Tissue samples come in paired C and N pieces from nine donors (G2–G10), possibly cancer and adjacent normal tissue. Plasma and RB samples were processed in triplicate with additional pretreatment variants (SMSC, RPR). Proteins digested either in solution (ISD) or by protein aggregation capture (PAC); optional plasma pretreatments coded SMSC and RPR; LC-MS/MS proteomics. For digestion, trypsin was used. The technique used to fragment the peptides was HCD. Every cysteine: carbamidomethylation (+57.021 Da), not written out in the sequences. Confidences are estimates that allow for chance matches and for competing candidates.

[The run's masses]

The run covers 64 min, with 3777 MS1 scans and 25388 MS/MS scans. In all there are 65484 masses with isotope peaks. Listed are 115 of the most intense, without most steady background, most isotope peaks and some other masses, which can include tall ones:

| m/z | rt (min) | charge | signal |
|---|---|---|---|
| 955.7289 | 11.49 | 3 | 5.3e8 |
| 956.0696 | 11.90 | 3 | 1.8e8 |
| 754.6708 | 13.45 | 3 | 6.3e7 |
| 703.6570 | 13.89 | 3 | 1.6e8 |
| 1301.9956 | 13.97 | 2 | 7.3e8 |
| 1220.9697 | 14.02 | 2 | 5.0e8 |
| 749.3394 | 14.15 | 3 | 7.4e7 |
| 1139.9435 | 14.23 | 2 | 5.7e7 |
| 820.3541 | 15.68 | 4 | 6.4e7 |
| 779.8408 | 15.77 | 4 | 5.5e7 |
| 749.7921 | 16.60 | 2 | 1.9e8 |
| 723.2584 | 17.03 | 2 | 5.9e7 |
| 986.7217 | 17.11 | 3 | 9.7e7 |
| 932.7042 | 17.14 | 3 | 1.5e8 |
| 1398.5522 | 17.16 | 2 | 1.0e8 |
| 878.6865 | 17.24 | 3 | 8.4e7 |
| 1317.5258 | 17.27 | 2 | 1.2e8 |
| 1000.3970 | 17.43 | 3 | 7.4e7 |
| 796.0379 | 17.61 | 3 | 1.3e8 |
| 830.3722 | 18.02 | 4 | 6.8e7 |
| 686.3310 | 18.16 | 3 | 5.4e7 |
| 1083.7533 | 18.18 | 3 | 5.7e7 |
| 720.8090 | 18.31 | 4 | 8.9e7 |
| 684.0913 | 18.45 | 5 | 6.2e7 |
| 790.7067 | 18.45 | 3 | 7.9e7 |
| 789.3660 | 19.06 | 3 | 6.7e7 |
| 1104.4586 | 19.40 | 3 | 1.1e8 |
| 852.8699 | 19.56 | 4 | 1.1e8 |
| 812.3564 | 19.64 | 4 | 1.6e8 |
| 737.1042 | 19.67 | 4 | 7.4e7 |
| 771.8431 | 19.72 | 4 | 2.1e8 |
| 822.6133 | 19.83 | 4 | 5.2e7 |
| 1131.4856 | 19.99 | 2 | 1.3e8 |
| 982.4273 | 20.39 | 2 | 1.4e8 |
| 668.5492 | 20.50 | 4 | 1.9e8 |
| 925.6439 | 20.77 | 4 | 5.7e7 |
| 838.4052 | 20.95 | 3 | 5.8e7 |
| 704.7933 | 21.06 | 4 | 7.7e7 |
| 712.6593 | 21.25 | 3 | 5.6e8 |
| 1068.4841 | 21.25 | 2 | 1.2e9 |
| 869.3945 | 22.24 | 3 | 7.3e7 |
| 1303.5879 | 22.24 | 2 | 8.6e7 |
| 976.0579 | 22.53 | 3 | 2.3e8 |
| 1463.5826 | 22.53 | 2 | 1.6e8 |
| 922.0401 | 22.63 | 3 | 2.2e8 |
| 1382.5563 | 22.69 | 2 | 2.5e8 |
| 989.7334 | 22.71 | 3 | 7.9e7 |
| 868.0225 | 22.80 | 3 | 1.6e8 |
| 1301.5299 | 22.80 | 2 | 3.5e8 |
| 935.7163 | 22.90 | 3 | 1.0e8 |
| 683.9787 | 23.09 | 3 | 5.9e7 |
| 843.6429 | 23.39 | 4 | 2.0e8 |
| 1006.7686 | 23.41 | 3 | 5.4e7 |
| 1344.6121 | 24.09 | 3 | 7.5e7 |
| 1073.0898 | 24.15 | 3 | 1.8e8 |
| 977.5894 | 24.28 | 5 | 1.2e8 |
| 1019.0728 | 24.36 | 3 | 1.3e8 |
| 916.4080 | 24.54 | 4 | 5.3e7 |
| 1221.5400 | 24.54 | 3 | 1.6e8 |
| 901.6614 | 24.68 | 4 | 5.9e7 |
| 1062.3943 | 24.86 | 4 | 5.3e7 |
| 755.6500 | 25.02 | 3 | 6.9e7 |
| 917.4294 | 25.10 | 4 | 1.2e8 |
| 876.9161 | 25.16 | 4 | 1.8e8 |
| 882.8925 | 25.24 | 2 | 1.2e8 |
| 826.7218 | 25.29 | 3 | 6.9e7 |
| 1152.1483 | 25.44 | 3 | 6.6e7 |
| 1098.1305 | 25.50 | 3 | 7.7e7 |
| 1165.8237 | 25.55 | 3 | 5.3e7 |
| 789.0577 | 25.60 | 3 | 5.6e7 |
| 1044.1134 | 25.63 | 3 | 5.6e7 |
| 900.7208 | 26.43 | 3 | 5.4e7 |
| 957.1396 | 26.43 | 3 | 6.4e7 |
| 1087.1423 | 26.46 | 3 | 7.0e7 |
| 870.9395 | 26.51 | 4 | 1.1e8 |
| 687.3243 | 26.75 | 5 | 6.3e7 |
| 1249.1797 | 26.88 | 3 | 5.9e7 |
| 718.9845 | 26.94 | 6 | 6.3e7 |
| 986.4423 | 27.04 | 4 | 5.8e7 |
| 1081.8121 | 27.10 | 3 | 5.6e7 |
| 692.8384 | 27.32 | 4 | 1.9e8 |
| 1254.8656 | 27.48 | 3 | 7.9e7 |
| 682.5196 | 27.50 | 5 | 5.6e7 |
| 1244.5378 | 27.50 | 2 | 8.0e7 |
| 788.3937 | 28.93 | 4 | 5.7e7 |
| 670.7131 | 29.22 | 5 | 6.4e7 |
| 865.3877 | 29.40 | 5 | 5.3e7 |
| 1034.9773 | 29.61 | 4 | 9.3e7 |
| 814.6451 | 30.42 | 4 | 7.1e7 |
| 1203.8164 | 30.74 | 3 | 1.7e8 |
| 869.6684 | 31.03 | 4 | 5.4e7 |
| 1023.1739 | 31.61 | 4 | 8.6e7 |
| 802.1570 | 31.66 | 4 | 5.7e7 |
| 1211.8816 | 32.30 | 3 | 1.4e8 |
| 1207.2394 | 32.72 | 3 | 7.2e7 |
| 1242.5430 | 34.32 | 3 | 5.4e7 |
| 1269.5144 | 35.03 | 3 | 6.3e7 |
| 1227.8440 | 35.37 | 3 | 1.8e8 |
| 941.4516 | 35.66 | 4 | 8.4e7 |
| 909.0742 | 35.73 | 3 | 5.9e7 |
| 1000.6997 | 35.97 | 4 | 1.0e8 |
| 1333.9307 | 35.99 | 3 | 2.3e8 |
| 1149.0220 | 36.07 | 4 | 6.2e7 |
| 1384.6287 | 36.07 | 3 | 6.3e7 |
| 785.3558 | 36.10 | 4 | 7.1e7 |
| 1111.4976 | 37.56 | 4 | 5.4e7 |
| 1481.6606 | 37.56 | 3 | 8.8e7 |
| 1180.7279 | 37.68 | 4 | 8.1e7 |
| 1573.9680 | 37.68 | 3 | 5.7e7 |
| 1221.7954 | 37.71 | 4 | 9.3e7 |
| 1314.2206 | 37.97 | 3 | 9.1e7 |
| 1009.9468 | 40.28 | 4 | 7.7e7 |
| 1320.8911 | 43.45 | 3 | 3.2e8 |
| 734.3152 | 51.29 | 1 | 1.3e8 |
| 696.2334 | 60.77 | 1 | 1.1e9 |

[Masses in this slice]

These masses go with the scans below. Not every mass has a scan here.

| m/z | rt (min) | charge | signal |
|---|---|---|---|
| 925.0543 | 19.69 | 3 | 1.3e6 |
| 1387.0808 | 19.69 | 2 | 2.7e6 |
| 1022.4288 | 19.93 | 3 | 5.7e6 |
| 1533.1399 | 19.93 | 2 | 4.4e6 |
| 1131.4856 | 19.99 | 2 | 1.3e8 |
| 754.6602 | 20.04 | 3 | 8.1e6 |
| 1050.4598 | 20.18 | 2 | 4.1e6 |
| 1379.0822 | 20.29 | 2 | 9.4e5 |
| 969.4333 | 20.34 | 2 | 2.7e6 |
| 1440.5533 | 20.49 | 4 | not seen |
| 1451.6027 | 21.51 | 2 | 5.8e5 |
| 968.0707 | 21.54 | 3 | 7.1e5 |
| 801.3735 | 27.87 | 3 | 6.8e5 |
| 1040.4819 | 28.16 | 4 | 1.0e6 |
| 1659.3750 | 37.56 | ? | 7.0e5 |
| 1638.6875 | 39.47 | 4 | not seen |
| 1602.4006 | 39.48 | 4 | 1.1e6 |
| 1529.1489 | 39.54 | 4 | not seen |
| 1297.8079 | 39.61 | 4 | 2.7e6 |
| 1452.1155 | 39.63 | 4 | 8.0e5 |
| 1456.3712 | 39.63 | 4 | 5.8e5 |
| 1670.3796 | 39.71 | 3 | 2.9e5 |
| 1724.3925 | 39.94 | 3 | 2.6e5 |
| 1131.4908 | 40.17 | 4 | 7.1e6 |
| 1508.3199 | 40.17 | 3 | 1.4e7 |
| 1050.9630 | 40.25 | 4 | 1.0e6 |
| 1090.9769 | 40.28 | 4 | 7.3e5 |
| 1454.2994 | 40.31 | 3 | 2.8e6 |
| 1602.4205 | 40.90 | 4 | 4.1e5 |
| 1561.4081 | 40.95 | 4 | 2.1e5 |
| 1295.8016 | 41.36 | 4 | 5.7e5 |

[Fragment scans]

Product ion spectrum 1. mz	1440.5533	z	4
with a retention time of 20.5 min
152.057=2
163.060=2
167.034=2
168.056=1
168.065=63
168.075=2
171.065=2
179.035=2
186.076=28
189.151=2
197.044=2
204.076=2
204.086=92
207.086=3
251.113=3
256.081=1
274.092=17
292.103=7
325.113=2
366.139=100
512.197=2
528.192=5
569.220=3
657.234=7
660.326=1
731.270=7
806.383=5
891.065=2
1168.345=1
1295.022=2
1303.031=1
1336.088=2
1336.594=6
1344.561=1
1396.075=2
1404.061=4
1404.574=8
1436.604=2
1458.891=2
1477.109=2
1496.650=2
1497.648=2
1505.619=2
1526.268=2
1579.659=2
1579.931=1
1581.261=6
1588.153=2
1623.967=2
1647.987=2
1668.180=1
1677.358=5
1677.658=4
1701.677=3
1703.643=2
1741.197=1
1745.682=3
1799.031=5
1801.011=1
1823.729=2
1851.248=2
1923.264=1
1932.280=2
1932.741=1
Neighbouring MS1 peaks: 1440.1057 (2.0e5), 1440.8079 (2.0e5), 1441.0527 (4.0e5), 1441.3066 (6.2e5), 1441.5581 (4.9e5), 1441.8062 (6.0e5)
Fragment annotation: none made
Match: unidentified

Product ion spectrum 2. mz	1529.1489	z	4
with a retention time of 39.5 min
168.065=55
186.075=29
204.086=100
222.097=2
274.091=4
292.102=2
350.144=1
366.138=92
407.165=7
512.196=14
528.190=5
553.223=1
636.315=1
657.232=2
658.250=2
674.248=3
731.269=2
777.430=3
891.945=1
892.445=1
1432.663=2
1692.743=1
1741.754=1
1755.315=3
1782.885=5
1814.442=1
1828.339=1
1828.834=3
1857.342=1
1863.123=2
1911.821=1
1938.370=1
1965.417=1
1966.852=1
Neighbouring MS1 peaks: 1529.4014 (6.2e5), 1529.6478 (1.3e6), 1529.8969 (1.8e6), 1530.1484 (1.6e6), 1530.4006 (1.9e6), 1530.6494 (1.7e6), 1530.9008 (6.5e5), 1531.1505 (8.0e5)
Fragment annotation: none made
Match: unassigned

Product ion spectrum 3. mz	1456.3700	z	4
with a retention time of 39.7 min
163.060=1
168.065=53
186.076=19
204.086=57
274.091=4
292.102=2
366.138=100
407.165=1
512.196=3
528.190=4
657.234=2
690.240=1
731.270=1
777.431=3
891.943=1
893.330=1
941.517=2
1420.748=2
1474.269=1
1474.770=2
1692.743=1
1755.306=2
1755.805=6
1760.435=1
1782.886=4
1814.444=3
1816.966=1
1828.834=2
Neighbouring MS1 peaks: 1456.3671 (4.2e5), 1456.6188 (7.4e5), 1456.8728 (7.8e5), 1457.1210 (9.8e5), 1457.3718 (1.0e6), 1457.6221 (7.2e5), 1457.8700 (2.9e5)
Fragment annotation: none made
Match: unassigned

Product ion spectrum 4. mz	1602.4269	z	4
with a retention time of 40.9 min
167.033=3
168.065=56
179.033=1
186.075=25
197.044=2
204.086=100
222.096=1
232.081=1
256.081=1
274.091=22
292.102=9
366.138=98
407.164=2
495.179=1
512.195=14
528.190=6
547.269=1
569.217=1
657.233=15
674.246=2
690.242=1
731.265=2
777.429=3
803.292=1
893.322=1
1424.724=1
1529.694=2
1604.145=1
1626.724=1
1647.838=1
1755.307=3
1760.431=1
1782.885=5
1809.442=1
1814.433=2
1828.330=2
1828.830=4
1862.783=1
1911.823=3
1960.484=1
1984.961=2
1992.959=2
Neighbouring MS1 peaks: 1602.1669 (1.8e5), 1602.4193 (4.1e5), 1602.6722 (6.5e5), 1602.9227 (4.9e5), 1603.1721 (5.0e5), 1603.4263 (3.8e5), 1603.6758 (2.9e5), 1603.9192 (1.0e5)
Fragment annotation: none made
Match: unassigned

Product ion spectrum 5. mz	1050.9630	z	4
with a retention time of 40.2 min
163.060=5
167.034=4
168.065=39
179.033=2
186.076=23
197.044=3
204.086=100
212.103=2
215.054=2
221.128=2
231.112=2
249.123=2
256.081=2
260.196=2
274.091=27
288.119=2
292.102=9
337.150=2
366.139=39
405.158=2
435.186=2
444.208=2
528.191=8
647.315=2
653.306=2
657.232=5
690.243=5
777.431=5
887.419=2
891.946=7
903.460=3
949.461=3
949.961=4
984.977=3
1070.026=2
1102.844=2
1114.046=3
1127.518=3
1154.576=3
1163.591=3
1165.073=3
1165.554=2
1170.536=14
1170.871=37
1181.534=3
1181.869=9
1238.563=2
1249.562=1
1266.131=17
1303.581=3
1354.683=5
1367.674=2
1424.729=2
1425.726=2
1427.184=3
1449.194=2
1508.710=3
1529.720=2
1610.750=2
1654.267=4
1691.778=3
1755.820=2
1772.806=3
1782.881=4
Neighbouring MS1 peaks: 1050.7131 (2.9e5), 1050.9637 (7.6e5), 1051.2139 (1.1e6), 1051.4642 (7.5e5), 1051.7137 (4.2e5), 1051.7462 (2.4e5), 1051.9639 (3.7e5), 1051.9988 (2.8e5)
Fragment annotation: 204.086: oxonium HexNAc; 366.139: oxonium HexHexNAc; 168.065: oxonium HexNAc-2H2O; 1170.871: Y1 3+ M+1; 186.076: oxonium HexNAc-H2O; 1170.536: Y1 3+; 528.191: oxonium Hex2HexNAc; 891.946: y15 2+; 777.431: y6; 1782.881: y15; 949.961: y16 2+ M+1; 984.977: y17 2+; 949.461: y16 2+; 212.103: internal-PN; 1102.844: Y0 3+; 444.208: internal-EEGK; 405.158: internal-PCF; 1070.026: y19 2+; 435.186: b4; 249.123: b2; 1425.726: y12 M+1; 221.128: a2; 288.119: internal-TAD; 1424.729: y12; 231.112: b2-H2O; 260.196: y2
Match: FTADMLQNCSGLADPNFGFEEGKPCFIIK with an N-glycan of about 892 Da, composition not settled, taking the precursor as the M+2 isotope peak 90%

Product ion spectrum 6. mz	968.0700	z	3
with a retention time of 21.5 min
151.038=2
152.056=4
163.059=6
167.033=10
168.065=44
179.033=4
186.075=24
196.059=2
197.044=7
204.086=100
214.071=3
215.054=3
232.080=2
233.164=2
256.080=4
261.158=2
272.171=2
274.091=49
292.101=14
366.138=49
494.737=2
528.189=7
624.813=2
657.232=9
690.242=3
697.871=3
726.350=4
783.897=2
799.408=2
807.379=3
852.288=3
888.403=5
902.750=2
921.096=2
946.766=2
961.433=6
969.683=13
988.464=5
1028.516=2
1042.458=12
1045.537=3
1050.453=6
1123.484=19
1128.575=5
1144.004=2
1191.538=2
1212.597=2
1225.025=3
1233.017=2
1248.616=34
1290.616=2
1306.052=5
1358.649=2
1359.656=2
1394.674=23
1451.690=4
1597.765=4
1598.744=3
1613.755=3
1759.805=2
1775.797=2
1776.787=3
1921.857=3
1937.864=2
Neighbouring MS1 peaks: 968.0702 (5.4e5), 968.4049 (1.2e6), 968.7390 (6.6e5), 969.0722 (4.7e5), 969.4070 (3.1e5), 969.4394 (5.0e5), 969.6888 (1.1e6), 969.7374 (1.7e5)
Fragment annotation: 204.086: oxonium HexNAc; 366.138: oxonium HexHexNAc; 274.091: oxonium NeuAc-H2O; 168.065: oxonium HexNAc-2H2O; 1248.616: Y1; 186.075: oxonium HexNAc-H2O; 1394.674: Y1+Fuc; 292.101: oxonium NeuAc; 657.232: oxonium HexHexNAcNeuAc; 528.189: oxonium Hex2HexNAc; 888.403: Y4 2+; 1451.690: Y2; 726.350: Y2 2+; 1597.765: Y2+Fuc; 1045.537: Y0; 1776.787: Y4 M+1; 807.379: Y3 2+; 1613.755: Y3; 233.164: a2; 1775.797: Y4; 1937.864: Y5; 624.813: Y1 2+; 272.171: y2; 261.158: b2
Match: FLPSN(+1856.66)GSAPR 90%

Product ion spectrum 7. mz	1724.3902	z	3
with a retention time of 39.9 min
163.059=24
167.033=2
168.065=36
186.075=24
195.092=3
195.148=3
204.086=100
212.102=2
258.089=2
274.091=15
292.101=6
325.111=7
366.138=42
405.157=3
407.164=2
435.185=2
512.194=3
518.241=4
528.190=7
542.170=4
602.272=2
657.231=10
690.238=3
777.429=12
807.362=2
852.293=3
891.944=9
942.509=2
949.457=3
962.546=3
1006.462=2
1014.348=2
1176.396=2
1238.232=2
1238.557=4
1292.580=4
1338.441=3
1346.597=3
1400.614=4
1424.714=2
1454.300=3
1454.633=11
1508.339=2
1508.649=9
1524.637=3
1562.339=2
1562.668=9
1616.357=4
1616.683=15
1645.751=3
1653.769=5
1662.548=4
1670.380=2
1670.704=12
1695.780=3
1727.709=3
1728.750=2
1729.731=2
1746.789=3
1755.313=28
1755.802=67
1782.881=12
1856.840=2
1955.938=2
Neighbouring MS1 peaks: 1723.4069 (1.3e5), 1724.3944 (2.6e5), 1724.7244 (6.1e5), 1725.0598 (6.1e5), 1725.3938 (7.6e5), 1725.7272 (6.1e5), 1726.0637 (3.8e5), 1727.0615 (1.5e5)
Fragment annotation: 204.086: oxonium HexNAc; 366.138: oxonium HexHexNAc; 168.065: oxonium HexNAc-2H2O; 186.075: oxonium HexNAc-H2O; 1782.881: y15; 777.429: y6; 891.944: y15 2+; 528.190: oxonium Hex2HexNAc; 1653.769: Y0 2+; 1238.557: Y2 3+ M+1; 518.241: internal-PCFI; 405.157: internal-PCF; 962.546: y8; 949.457: y16 2+; 1524.637: b14; 212.102: internal-PN; 435.185: b4; 1424.714: y12; 258.089: internal-PC; 807.362: b7; 1856.840: Y2 2+; 1238.232: Y2 3+
Match: FTADMLQNCSGLADPNFGFEEGKPCFIIK, glycosylated (about 1865 Da of glycan, composition uncertain) 90%

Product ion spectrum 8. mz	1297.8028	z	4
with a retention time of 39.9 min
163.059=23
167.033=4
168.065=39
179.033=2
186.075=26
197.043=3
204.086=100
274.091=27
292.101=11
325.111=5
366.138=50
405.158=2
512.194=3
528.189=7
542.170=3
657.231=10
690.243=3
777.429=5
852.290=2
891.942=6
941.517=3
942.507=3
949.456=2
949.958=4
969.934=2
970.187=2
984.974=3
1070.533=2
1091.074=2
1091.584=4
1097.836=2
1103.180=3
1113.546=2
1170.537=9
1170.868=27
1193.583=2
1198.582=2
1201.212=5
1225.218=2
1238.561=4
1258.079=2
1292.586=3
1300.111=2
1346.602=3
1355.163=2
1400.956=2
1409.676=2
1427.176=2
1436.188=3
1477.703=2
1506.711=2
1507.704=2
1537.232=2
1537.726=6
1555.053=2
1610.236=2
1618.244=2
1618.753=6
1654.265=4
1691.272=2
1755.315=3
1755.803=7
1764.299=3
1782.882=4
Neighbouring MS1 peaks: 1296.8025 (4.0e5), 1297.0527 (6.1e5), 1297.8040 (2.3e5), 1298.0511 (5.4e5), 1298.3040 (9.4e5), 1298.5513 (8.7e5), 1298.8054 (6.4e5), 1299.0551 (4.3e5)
Fragment annotation: none made
Match: no peptide assigned

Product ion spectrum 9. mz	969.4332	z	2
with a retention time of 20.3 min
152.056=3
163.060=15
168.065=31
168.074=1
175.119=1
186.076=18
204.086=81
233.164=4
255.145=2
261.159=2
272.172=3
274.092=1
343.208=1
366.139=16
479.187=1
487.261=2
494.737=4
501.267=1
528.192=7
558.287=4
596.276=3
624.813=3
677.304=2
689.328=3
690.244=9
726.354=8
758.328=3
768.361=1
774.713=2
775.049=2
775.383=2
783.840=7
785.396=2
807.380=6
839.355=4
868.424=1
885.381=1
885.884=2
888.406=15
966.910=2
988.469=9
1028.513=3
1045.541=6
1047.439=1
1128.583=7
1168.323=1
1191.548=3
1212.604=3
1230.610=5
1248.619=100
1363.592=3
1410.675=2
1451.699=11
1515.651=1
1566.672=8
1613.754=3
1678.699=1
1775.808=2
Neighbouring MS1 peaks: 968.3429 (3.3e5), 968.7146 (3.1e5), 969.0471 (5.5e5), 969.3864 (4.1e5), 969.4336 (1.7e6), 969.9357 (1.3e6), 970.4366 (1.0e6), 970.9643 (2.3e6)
Fragment annotation: 1248.619: Y1; 204.086: oxonium HexNAc; 168.065: oxonium HexNAc-2H2O; 186.076: oxonium HexNAc-H2O; 366.139: oxonium HexHexNAc; 888.406: Y4 2+; 1451.699: Y2; 726.354: Y2 2+; 528.192: oxonium Hex2HexNAc; 807.380: Y3 2+; 1045.541: Y0; 233.164: a2; 624.813: Y1 2+; 272.172: y2; 1613.754: Y3; 785.396: y8; 255.145: y2-NH3; 261.159: b2; 1775.808: Y4; 487.261: y5; 768.361: y8-NH3; 175.119: y1; 343.208: y3
Match: FLPSN(+892.32)GSAPR 90%

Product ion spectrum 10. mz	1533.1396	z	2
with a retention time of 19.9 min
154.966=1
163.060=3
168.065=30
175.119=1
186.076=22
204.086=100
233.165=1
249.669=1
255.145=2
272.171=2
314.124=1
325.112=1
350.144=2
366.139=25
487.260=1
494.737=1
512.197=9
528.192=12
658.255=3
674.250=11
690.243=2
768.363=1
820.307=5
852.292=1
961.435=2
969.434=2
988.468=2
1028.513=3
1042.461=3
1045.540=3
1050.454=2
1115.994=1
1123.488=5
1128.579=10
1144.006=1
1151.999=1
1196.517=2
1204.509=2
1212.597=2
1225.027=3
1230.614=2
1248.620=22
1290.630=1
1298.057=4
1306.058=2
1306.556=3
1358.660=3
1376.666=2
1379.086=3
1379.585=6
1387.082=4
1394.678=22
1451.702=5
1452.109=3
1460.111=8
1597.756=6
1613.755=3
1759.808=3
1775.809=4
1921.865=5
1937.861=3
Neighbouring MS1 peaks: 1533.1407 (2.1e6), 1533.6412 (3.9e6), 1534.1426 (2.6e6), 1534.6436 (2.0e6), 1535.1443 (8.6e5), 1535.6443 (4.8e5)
Fragment annotation: 204.086: oxonium HexNAc; 168.065: oxonium HexNAc-2H2O; 366.139: oxonium HexHexNAc; 186.076: oxonium HexNAc-H2O; 1394.678: Y1+Fuc; 1248.620: Y1; 528.192: oxonium Hex2HexNAc; 512.197: oxonium HexHexNAcFuc; 1597.756: Y2+Fuc; 1451.702: Y2; 1775.809: Y4; 1045.540: Y0; 1937.861: Y5; 1613.755: Y3; 272.171: y2; 969.434: Y5 2+; 255.145: y2-NH3; 487.260: y5; 175.119: y1; 768.363: y8-NH3; 233.165: a2
Match: FLPSNGSAPR plus an N-glycan near 2020 Da; its composition is open 90%

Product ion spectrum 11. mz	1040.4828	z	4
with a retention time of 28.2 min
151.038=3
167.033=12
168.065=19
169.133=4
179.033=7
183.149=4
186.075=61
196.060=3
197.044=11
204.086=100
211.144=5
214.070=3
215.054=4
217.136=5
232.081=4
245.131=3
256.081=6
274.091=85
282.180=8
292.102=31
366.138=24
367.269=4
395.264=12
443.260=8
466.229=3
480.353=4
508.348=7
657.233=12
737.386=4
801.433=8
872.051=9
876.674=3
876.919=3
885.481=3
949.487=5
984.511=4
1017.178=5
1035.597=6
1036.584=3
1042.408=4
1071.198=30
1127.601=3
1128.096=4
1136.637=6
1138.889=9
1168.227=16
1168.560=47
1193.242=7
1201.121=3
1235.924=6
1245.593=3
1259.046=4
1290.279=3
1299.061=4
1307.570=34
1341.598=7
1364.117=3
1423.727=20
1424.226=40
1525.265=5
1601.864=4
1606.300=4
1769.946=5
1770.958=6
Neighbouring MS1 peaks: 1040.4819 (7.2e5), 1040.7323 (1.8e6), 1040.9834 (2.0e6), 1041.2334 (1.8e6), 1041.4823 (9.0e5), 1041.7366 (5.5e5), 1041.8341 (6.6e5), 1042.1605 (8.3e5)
Fragment annotation: none made
Match: unidentified

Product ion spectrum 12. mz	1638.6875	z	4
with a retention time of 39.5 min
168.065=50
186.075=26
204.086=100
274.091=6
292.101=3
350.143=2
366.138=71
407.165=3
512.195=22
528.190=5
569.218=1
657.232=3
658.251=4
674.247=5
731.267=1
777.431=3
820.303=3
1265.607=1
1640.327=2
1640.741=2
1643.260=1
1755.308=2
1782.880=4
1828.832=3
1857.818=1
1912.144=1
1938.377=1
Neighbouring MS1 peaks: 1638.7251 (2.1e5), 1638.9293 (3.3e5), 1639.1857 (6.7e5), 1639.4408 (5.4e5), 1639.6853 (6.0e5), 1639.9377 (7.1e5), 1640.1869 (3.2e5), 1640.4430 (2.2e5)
Fragment annotation: none made
Match: none found

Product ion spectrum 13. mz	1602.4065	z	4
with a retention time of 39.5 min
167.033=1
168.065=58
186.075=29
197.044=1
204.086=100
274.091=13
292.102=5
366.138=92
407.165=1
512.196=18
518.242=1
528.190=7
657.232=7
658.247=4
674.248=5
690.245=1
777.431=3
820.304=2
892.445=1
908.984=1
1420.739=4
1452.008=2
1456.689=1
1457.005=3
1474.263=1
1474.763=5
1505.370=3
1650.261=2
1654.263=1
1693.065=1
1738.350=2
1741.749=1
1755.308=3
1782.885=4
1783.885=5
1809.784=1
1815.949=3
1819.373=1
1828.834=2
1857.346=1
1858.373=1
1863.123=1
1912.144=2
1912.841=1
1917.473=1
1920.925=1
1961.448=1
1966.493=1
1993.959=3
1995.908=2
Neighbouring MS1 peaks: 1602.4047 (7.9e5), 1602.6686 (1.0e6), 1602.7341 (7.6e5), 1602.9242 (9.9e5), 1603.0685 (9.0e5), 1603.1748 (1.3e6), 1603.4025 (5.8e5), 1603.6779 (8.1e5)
Fragment annotation: none made
Match: none found

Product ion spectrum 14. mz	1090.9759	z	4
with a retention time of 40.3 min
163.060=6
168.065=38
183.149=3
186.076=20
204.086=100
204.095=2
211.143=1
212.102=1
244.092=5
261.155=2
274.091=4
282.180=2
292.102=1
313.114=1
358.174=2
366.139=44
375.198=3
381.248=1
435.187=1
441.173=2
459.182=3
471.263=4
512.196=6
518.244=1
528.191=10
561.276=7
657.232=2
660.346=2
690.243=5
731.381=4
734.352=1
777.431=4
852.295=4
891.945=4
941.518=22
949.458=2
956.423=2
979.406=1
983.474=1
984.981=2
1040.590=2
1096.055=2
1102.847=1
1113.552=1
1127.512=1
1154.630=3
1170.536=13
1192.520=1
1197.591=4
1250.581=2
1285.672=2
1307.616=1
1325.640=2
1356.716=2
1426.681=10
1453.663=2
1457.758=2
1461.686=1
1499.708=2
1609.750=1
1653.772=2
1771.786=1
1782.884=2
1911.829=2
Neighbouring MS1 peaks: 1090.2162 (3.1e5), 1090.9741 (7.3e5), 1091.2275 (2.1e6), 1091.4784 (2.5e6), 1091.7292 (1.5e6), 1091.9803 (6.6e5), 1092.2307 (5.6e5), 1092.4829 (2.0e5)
Fragment annotation: 204.086: oxonium HexNAc; 366.139: oxonium HexHexNAc; 168.065: oxonium HexNAc-2H2O; 186.076: oxonium HexNAc-H2O; 1170.536: Y1 3+; 528.191: oxonium Hex2HexNAc; 891.945: y15 2+; 777.431: y6; 1782.884: y15; 1250.581: y22 2+; 949.458: y16 2+; 1653.772: Y0 2+; 984.981: y17 2+; 1113.552: y20 2+; 212.102: internal-PN; 1102.847: Y0 3+; 518.244: internal-PCFI; 435.187: b4
Match: FTADMLQNCSGLADPNFGFEEGKPCFIIK plus an N-glycan near 1054 Da; its composition is open 90%

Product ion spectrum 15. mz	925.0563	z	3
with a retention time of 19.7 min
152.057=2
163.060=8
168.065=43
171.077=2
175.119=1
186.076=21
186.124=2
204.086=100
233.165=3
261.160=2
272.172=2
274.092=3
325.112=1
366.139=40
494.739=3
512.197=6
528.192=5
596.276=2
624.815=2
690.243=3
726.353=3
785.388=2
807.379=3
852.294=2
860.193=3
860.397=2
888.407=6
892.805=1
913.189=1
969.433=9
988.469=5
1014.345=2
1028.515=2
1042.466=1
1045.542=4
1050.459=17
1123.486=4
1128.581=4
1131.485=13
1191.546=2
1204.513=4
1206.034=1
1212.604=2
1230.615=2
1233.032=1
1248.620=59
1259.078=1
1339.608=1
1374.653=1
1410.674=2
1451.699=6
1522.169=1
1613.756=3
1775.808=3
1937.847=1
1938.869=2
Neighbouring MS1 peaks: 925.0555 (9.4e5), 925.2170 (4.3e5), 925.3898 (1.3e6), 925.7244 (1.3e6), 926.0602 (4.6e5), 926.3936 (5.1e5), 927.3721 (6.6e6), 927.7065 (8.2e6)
Fragment annotation: 204.086: oxonium HexNAc; 1248.620: Y1; 168.065: oxonium HexNAc-2H2O; 366.139: oxonium HexHexNAc; 186.076: oxonium HexNAc-H2O; 969.433: Y5 2+; 1451.699: Y2; 512.197: oxonium HexHexNAcFuc; 888.407: Y4 2+; 528.192: oxonium Hex2HexNAc; 1045.542: Y0; 1613.756: Y3; 1775.808: Y4; 726.353: Y2 2+; 233.165: a2; 807.379: Y3 2+; 624.815: Y1 2+; 272.172: y2; 261.160: b2; 785.388: y8; 1937.847: Y5; 175.119: y1
Match: FLPSN(+1727.61)GSAPR 90%

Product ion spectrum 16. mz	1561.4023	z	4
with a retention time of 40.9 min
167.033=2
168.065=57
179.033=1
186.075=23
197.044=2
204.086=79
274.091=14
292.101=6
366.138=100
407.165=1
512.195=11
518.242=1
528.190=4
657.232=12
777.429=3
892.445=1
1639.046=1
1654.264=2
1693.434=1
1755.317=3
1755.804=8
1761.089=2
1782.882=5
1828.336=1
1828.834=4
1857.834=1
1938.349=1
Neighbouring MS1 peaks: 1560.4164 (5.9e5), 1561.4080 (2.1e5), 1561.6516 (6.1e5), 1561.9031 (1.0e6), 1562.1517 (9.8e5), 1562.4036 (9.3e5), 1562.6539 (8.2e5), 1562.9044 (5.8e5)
Fragment annotation: none made
Match: no peptide assigned

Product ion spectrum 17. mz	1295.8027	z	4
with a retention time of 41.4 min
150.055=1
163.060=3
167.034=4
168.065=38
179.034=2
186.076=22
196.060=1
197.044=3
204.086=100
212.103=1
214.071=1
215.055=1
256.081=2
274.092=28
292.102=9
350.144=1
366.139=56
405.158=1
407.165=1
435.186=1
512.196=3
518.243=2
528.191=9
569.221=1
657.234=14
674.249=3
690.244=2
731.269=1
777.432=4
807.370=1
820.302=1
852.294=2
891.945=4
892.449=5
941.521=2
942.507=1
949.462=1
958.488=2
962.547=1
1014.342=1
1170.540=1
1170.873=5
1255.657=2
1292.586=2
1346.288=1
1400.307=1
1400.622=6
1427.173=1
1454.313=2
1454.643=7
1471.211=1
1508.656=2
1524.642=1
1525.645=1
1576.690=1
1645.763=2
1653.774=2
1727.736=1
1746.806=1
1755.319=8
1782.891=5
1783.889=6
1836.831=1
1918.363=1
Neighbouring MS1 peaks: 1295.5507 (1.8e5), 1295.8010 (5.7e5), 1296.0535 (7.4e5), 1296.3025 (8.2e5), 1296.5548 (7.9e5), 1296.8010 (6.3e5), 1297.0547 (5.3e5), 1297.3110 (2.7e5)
Fragment annotation: 204.086: oxonium HexNAc; 366.139: oxonium HexHexNAc; 168.065: oxonium HexNAc-2H2O; 186.076: oxonium HexNAc-H2O; 528.191: oxonium Hex2HexNAc; 1755.319: Y1 2+; 1783.889: y15 M+1; 1170.873: Y1 3+ M+1; 892.449: y15 2+ M+1; 1782.891: y15; 777.432: y6; 891.945: y15 2+; 512.196: oxonium HexHexNAcFuc; 1653.774: Y0 2+; 518.243: internal-PCFI; 405.158: internal-PCF; 435.186: b4; 962.547: y8; 1525.645: b14 M+1; 1170.540: Y1 3+; 1524.642: b14; 807.370: b7; 212.103: internal-PN; 949.462: y16 2+
Match: FTADMLQNCSGLADPNFGFEEGKPCFIIK plus an N-glycan near 1874 Da; its composition is open 90%

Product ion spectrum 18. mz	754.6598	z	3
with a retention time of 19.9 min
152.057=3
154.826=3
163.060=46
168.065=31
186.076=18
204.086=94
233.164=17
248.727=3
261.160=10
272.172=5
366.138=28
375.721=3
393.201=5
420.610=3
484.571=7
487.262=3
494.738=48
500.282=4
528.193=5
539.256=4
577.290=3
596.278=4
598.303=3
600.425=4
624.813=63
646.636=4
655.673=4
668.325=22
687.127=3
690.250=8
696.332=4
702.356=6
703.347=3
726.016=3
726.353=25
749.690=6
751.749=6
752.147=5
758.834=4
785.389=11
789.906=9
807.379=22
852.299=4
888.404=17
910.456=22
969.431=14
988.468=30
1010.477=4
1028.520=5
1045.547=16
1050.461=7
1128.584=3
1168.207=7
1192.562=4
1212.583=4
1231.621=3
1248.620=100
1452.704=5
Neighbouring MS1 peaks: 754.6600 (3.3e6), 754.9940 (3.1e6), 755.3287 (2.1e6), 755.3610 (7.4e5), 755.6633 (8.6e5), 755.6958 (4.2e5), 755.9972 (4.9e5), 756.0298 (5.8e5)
Fragment annotation: 1248.620: Y1; 204.086: oxonium HexNAc; 624.813: Y1 2+; 168.065: oxonium HexNAc-2H2O; 366.138: oxonium HexHexNAc; 726.353: Y2 2+; 807.379: Y3 2+; 186.076: oxonium HexNAc-H2O; 233.164: a2; 888.404: Y4 2+; 1045.547: Y0; 969.431: Y5 2+; 785.389: y8; 261.160: b2; 484.571: Y2 3+; 393.201: y8 2+; 528.193: oxonium Hex2HexNAc; 272.172: y2; 703.347: b7; 487.262: y5; 598.303: b6-H2O
Match: FLPSN(+1216.42)GSAPR 90%

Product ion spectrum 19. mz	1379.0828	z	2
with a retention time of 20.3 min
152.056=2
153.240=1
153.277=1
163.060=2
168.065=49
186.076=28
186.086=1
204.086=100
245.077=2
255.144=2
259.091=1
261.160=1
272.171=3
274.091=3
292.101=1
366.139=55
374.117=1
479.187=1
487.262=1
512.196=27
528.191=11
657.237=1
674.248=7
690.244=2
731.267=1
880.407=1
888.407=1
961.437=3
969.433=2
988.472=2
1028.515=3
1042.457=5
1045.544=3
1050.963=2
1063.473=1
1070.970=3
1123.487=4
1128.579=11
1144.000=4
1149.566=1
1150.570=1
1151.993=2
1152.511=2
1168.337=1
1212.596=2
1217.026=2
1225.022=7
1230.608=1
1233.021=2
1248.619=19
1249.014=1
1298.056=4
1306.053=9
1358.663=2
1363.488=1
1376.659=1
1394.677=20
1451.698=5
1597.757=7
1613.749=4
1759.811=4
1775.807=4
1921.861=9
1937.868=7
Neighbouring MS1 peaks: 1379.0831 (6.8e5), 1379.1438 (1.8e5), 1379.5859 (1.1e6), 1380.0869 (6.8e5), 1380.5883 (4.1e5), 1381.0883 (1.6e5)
Fragment annotation: 204.086: oxonium HexNAc; 366.139: oxonium HexHexNAc; 168.065: oxonium HexNAc-2H2O; 186.076: oxonium HexNAc-H2O; 512.196: oxonium HexHexNAcFuc; 1394.677: Y1+Fuc; 1248.619: Y1; 528.191: oxonium Hex2HexNAc; 1597.757: Y2+Fuc; 1937.868: Y5; 1451.698: Y2; 1775.807: Y4; 1613.749: Y3; 1045.544: Y0; 272.171: y2; 255.144: y2-NH3; 969.433: Y5 2+; 487.262: y5; 888.407: Y4 2+; 261.160: b2
Match: FLPSNGSAPR plus an N-glycan near 1712 Da; its composition is open 90%

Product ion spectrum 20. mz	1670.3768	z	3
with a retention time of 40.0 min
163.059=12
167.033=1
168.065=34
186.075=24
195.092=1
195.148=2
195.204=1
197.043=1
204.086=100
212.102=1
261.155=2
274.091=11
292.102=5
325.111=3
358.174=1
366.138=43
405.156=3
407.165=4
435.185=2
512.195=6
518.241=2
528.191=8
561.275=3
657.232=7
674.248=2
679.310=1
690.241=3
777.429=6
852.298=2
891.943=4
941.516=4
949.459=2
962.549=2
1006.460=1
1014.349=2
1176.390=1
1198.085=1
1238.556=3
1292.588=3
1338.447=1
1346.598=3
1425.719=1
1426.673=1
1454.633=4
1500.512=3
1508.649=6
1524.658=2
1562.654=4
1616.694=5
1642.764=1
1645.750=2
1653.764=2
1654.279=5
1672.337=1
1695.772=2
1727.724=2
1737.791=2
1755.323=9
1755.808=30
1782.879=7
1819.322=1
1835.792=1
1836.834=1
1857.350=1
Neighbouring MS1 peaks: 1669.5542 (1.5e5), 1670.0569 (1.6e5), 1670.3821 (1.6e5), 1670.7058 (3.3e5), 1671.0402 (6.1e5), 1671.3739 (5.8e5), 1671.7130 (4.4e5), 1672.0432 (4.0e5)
Fragment annotation: none made
Match: none found

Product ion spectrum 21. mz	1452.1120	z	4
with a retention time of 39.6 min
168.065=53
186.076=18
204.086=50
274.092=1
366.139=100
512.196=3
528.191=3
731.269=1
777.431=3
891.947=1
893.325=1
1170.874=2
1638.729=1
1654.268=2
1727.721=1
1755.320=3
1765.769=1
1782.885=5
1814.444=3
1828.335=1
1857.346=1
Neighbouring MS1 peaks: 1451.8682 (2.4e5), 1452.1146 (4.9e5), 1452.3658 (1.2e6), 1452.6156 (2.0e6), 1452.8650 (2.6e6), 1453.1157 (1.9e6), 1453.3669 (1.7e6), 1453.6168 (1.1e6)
Fragment annotation: none made
Match: unknown

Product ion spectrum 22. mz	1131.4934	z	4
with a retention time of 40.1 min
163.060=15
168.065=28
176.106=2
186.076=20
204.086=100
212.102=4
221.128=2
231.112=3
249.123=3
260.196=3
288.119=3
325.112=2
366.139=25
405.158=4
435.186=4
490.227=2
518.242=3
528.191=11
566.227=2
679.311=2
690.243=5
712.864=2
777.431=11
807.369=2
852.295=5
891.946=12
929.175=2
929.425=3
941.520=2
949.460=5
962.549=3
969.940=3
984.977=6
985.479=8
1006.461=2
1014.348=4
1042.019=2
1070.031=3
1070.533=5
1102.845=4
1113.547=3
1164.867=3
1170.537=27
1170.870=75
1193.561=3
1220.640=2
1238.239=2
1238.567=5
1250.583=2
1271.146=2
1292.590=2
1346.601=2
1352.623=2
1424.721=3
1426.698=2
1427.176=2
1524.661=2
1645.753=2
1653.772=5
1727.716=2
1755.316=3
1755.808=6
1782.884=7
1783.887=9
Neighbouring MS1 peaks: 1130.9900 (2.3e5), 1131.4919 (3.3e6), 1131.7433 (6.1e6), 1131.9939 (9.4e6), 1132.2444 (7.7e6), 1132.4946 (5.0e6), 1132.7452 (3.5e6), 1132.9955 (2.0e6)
Fragment annotation: 204.086: oxonium HexNAc; 1170.870: Y1 3+ M+1; 168.065: oxonium HexNAc-2H2O; 1170.537: Y1 3+; 366.139: oxonium HexHexNAc; 186.076: oxonium HexNAc-H2O; 891.946: y15 2+; 528.191: oxonium Hex2HexNAc; 777.431: y6; 1783.887: y15 M+1; 985.479: y17 2+ M+1; 1782.884: y15; 1755.808: Y1 2+ M+1; 984.977: y17 2+; 949.460: y16 2+; 1238.567: Y2 3+ M+1; 1070.533: y19 2+ M+1; 1653.772: Y0 2+; 435.186: b4; 212.102: internal-PN; 405.158: internal-PCF; 1102.845: Y0 3+; 518.242: internal-PCFI; 1113.547: y20 2+; 1424.721: y12; 1070.031: y19 2+; 249.123: b2; 962.549: y8; 1193.561: y21 2+; 1755.316: Y1 2+; 288.119: internal-TAD; 260.196: y2; 231.112: b2-H2O; 221.128: a2; 566.227: b5; 679.311: b6; 807.369: b7; 1250.583: y22 2+; 1220.640: y10; 1238.239: Y2 3+; 712.864: y12 2+
Match: FTADMLQN(+1216.42)CSGLADPNFGFEEGKPCFIIK 90%

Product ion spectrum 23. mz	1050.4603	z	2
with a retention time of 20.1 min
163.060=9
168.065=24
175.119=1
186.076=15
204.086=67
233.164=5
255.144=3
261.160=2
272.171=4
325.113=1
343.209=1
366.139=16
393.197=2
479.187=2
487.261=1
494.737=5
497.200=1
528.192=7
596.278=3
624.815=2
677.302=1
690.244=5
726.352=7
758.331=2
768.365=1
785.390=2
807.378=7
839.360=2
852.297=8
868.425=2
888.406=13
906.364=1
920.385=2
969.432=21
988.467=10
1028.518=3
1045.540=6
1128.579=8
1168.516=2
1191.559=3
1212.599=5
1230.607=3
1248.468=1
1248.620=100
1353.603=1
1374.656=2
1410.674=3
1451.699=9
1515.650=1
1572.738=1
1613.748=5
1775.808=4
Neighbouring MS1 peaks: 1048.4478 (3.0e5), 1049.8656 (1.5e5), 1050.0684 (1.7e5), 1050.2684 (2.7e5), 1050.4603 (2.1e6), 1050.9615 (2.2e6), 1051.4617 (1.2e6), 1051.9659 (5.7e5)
Fragment annotation: 1248.620: Y1; 204.086: oxonium HexNAc; 168.065: oxonium HexNAc-2H2O; 969.432: Y5 2+; 366.139: oxonium HexHexNAc; 186.076: oxonium HexNAc-H2O; 888.406: Y4 2+; 1451.699: Y2; 807.378: Y3 2+; 726.352: Y2 2+; 528.192: oxonium Hex2HexNAc; 1045.540: Y0; 1613.748: Y3; 233.164: a2; 1775.808: Y4; 272.171: y2; 255.144: y2-NH3; 393.197: y8 2+; 785.390: y8; 261.160: b2; 624.815: Y1 2+; 487.261: y5; 768.365: y8-NH3; 175.119: y1; 343.209: y3
Match: FLPSN(+1054.37)GSAPR 90%

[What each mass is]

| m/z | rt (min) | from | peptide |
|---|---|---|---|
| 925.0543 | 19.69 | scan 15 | FLPSN(+1727.61)GSAPR |
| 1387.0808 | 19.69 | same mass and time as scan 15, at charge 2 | FLPSN(+1727.61)GSAPR |
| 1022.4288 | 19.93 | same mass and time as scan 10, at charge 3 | FLPSNGSAPR, glycosylated (about 2020 Da of glycan, composition uncertain) |
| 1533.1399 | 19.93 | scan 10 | FLPSNGSAPR with an N-glycan of about 2020 Da, composition not settled |
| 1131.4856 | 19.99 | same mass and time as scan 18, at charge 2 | FLPSN(+1216.42)GSAPR |
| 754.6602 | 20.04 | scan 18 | FLPSN(+1216.42)GSAPR |
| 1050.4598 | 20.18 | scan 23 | FLPSN(+1054.37)GSAPR |
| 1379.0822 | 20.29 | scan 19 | FLPSNGSAPR with an N-glycan of about 1712 Da, composition not settled |
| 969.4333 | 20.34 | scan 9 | FLPSN(+892.32)GSAPR |
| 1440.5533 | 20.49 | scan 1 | unknown |
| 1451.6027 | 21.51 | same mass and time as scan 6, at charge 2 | FLPSN(+1856.66)GSAPR |
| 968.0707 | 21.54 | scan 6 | FLPSN(+1856.66)GSAPR |
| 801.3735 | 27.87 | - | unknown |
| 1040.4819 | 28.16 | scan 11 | unknown |
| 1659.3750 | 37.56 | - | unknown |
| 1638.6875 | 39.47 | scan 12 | unknown |
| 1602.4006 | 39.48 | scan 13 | unknown |
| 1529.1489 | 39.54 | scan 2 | unknown |
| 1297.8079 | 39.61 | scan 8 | unknown |
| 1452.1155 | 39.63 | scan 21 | unknown |
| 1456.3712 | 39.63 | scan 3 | unknown |
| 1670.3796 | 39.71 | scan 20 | unknown |
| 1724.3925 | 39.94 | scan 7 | FTADMLQNCSGLADPNFGFEEGKPCFIIK carrying about 1865 Da of N-glycan of unsettled composition |
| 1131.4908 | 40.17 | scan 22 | FTADMLQN(+1216.42)CSGLADPNFGFEEGKPCFIIK |
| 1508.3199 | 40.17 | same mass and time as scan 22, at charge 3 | FTADMLQN(+1216.42)CSGLADPNFGFEEGKPCFIIK |
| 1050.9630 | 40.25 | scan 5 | FTADMLQNCSGLADPNFGFEEGKPCFIIK carrying about 892 Da of N-glycan of unsettled composition, taking the precursor as the M+2 isotope peak |
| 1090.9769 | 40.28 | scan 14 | FTADMLQNCSGLADPNFGFEEGKPCFIIK plus an N-glycan near 1054 Da; its composition is open |
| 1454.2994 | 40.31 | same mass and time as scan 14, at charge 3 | FTADMLQNCSGLADPNFGFEEGKPCFIIK with an N-glycan of about 1054 Da, composition not settled |
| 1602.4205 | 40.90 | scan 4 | unknown |
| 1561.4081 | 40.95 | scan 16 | unknown |
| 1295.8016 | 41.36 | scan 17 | FTADMLQNCSGLADPNFGFEEGKPCFIIK, glycosylated (about 1874 Da of glycan, composition uncertain) |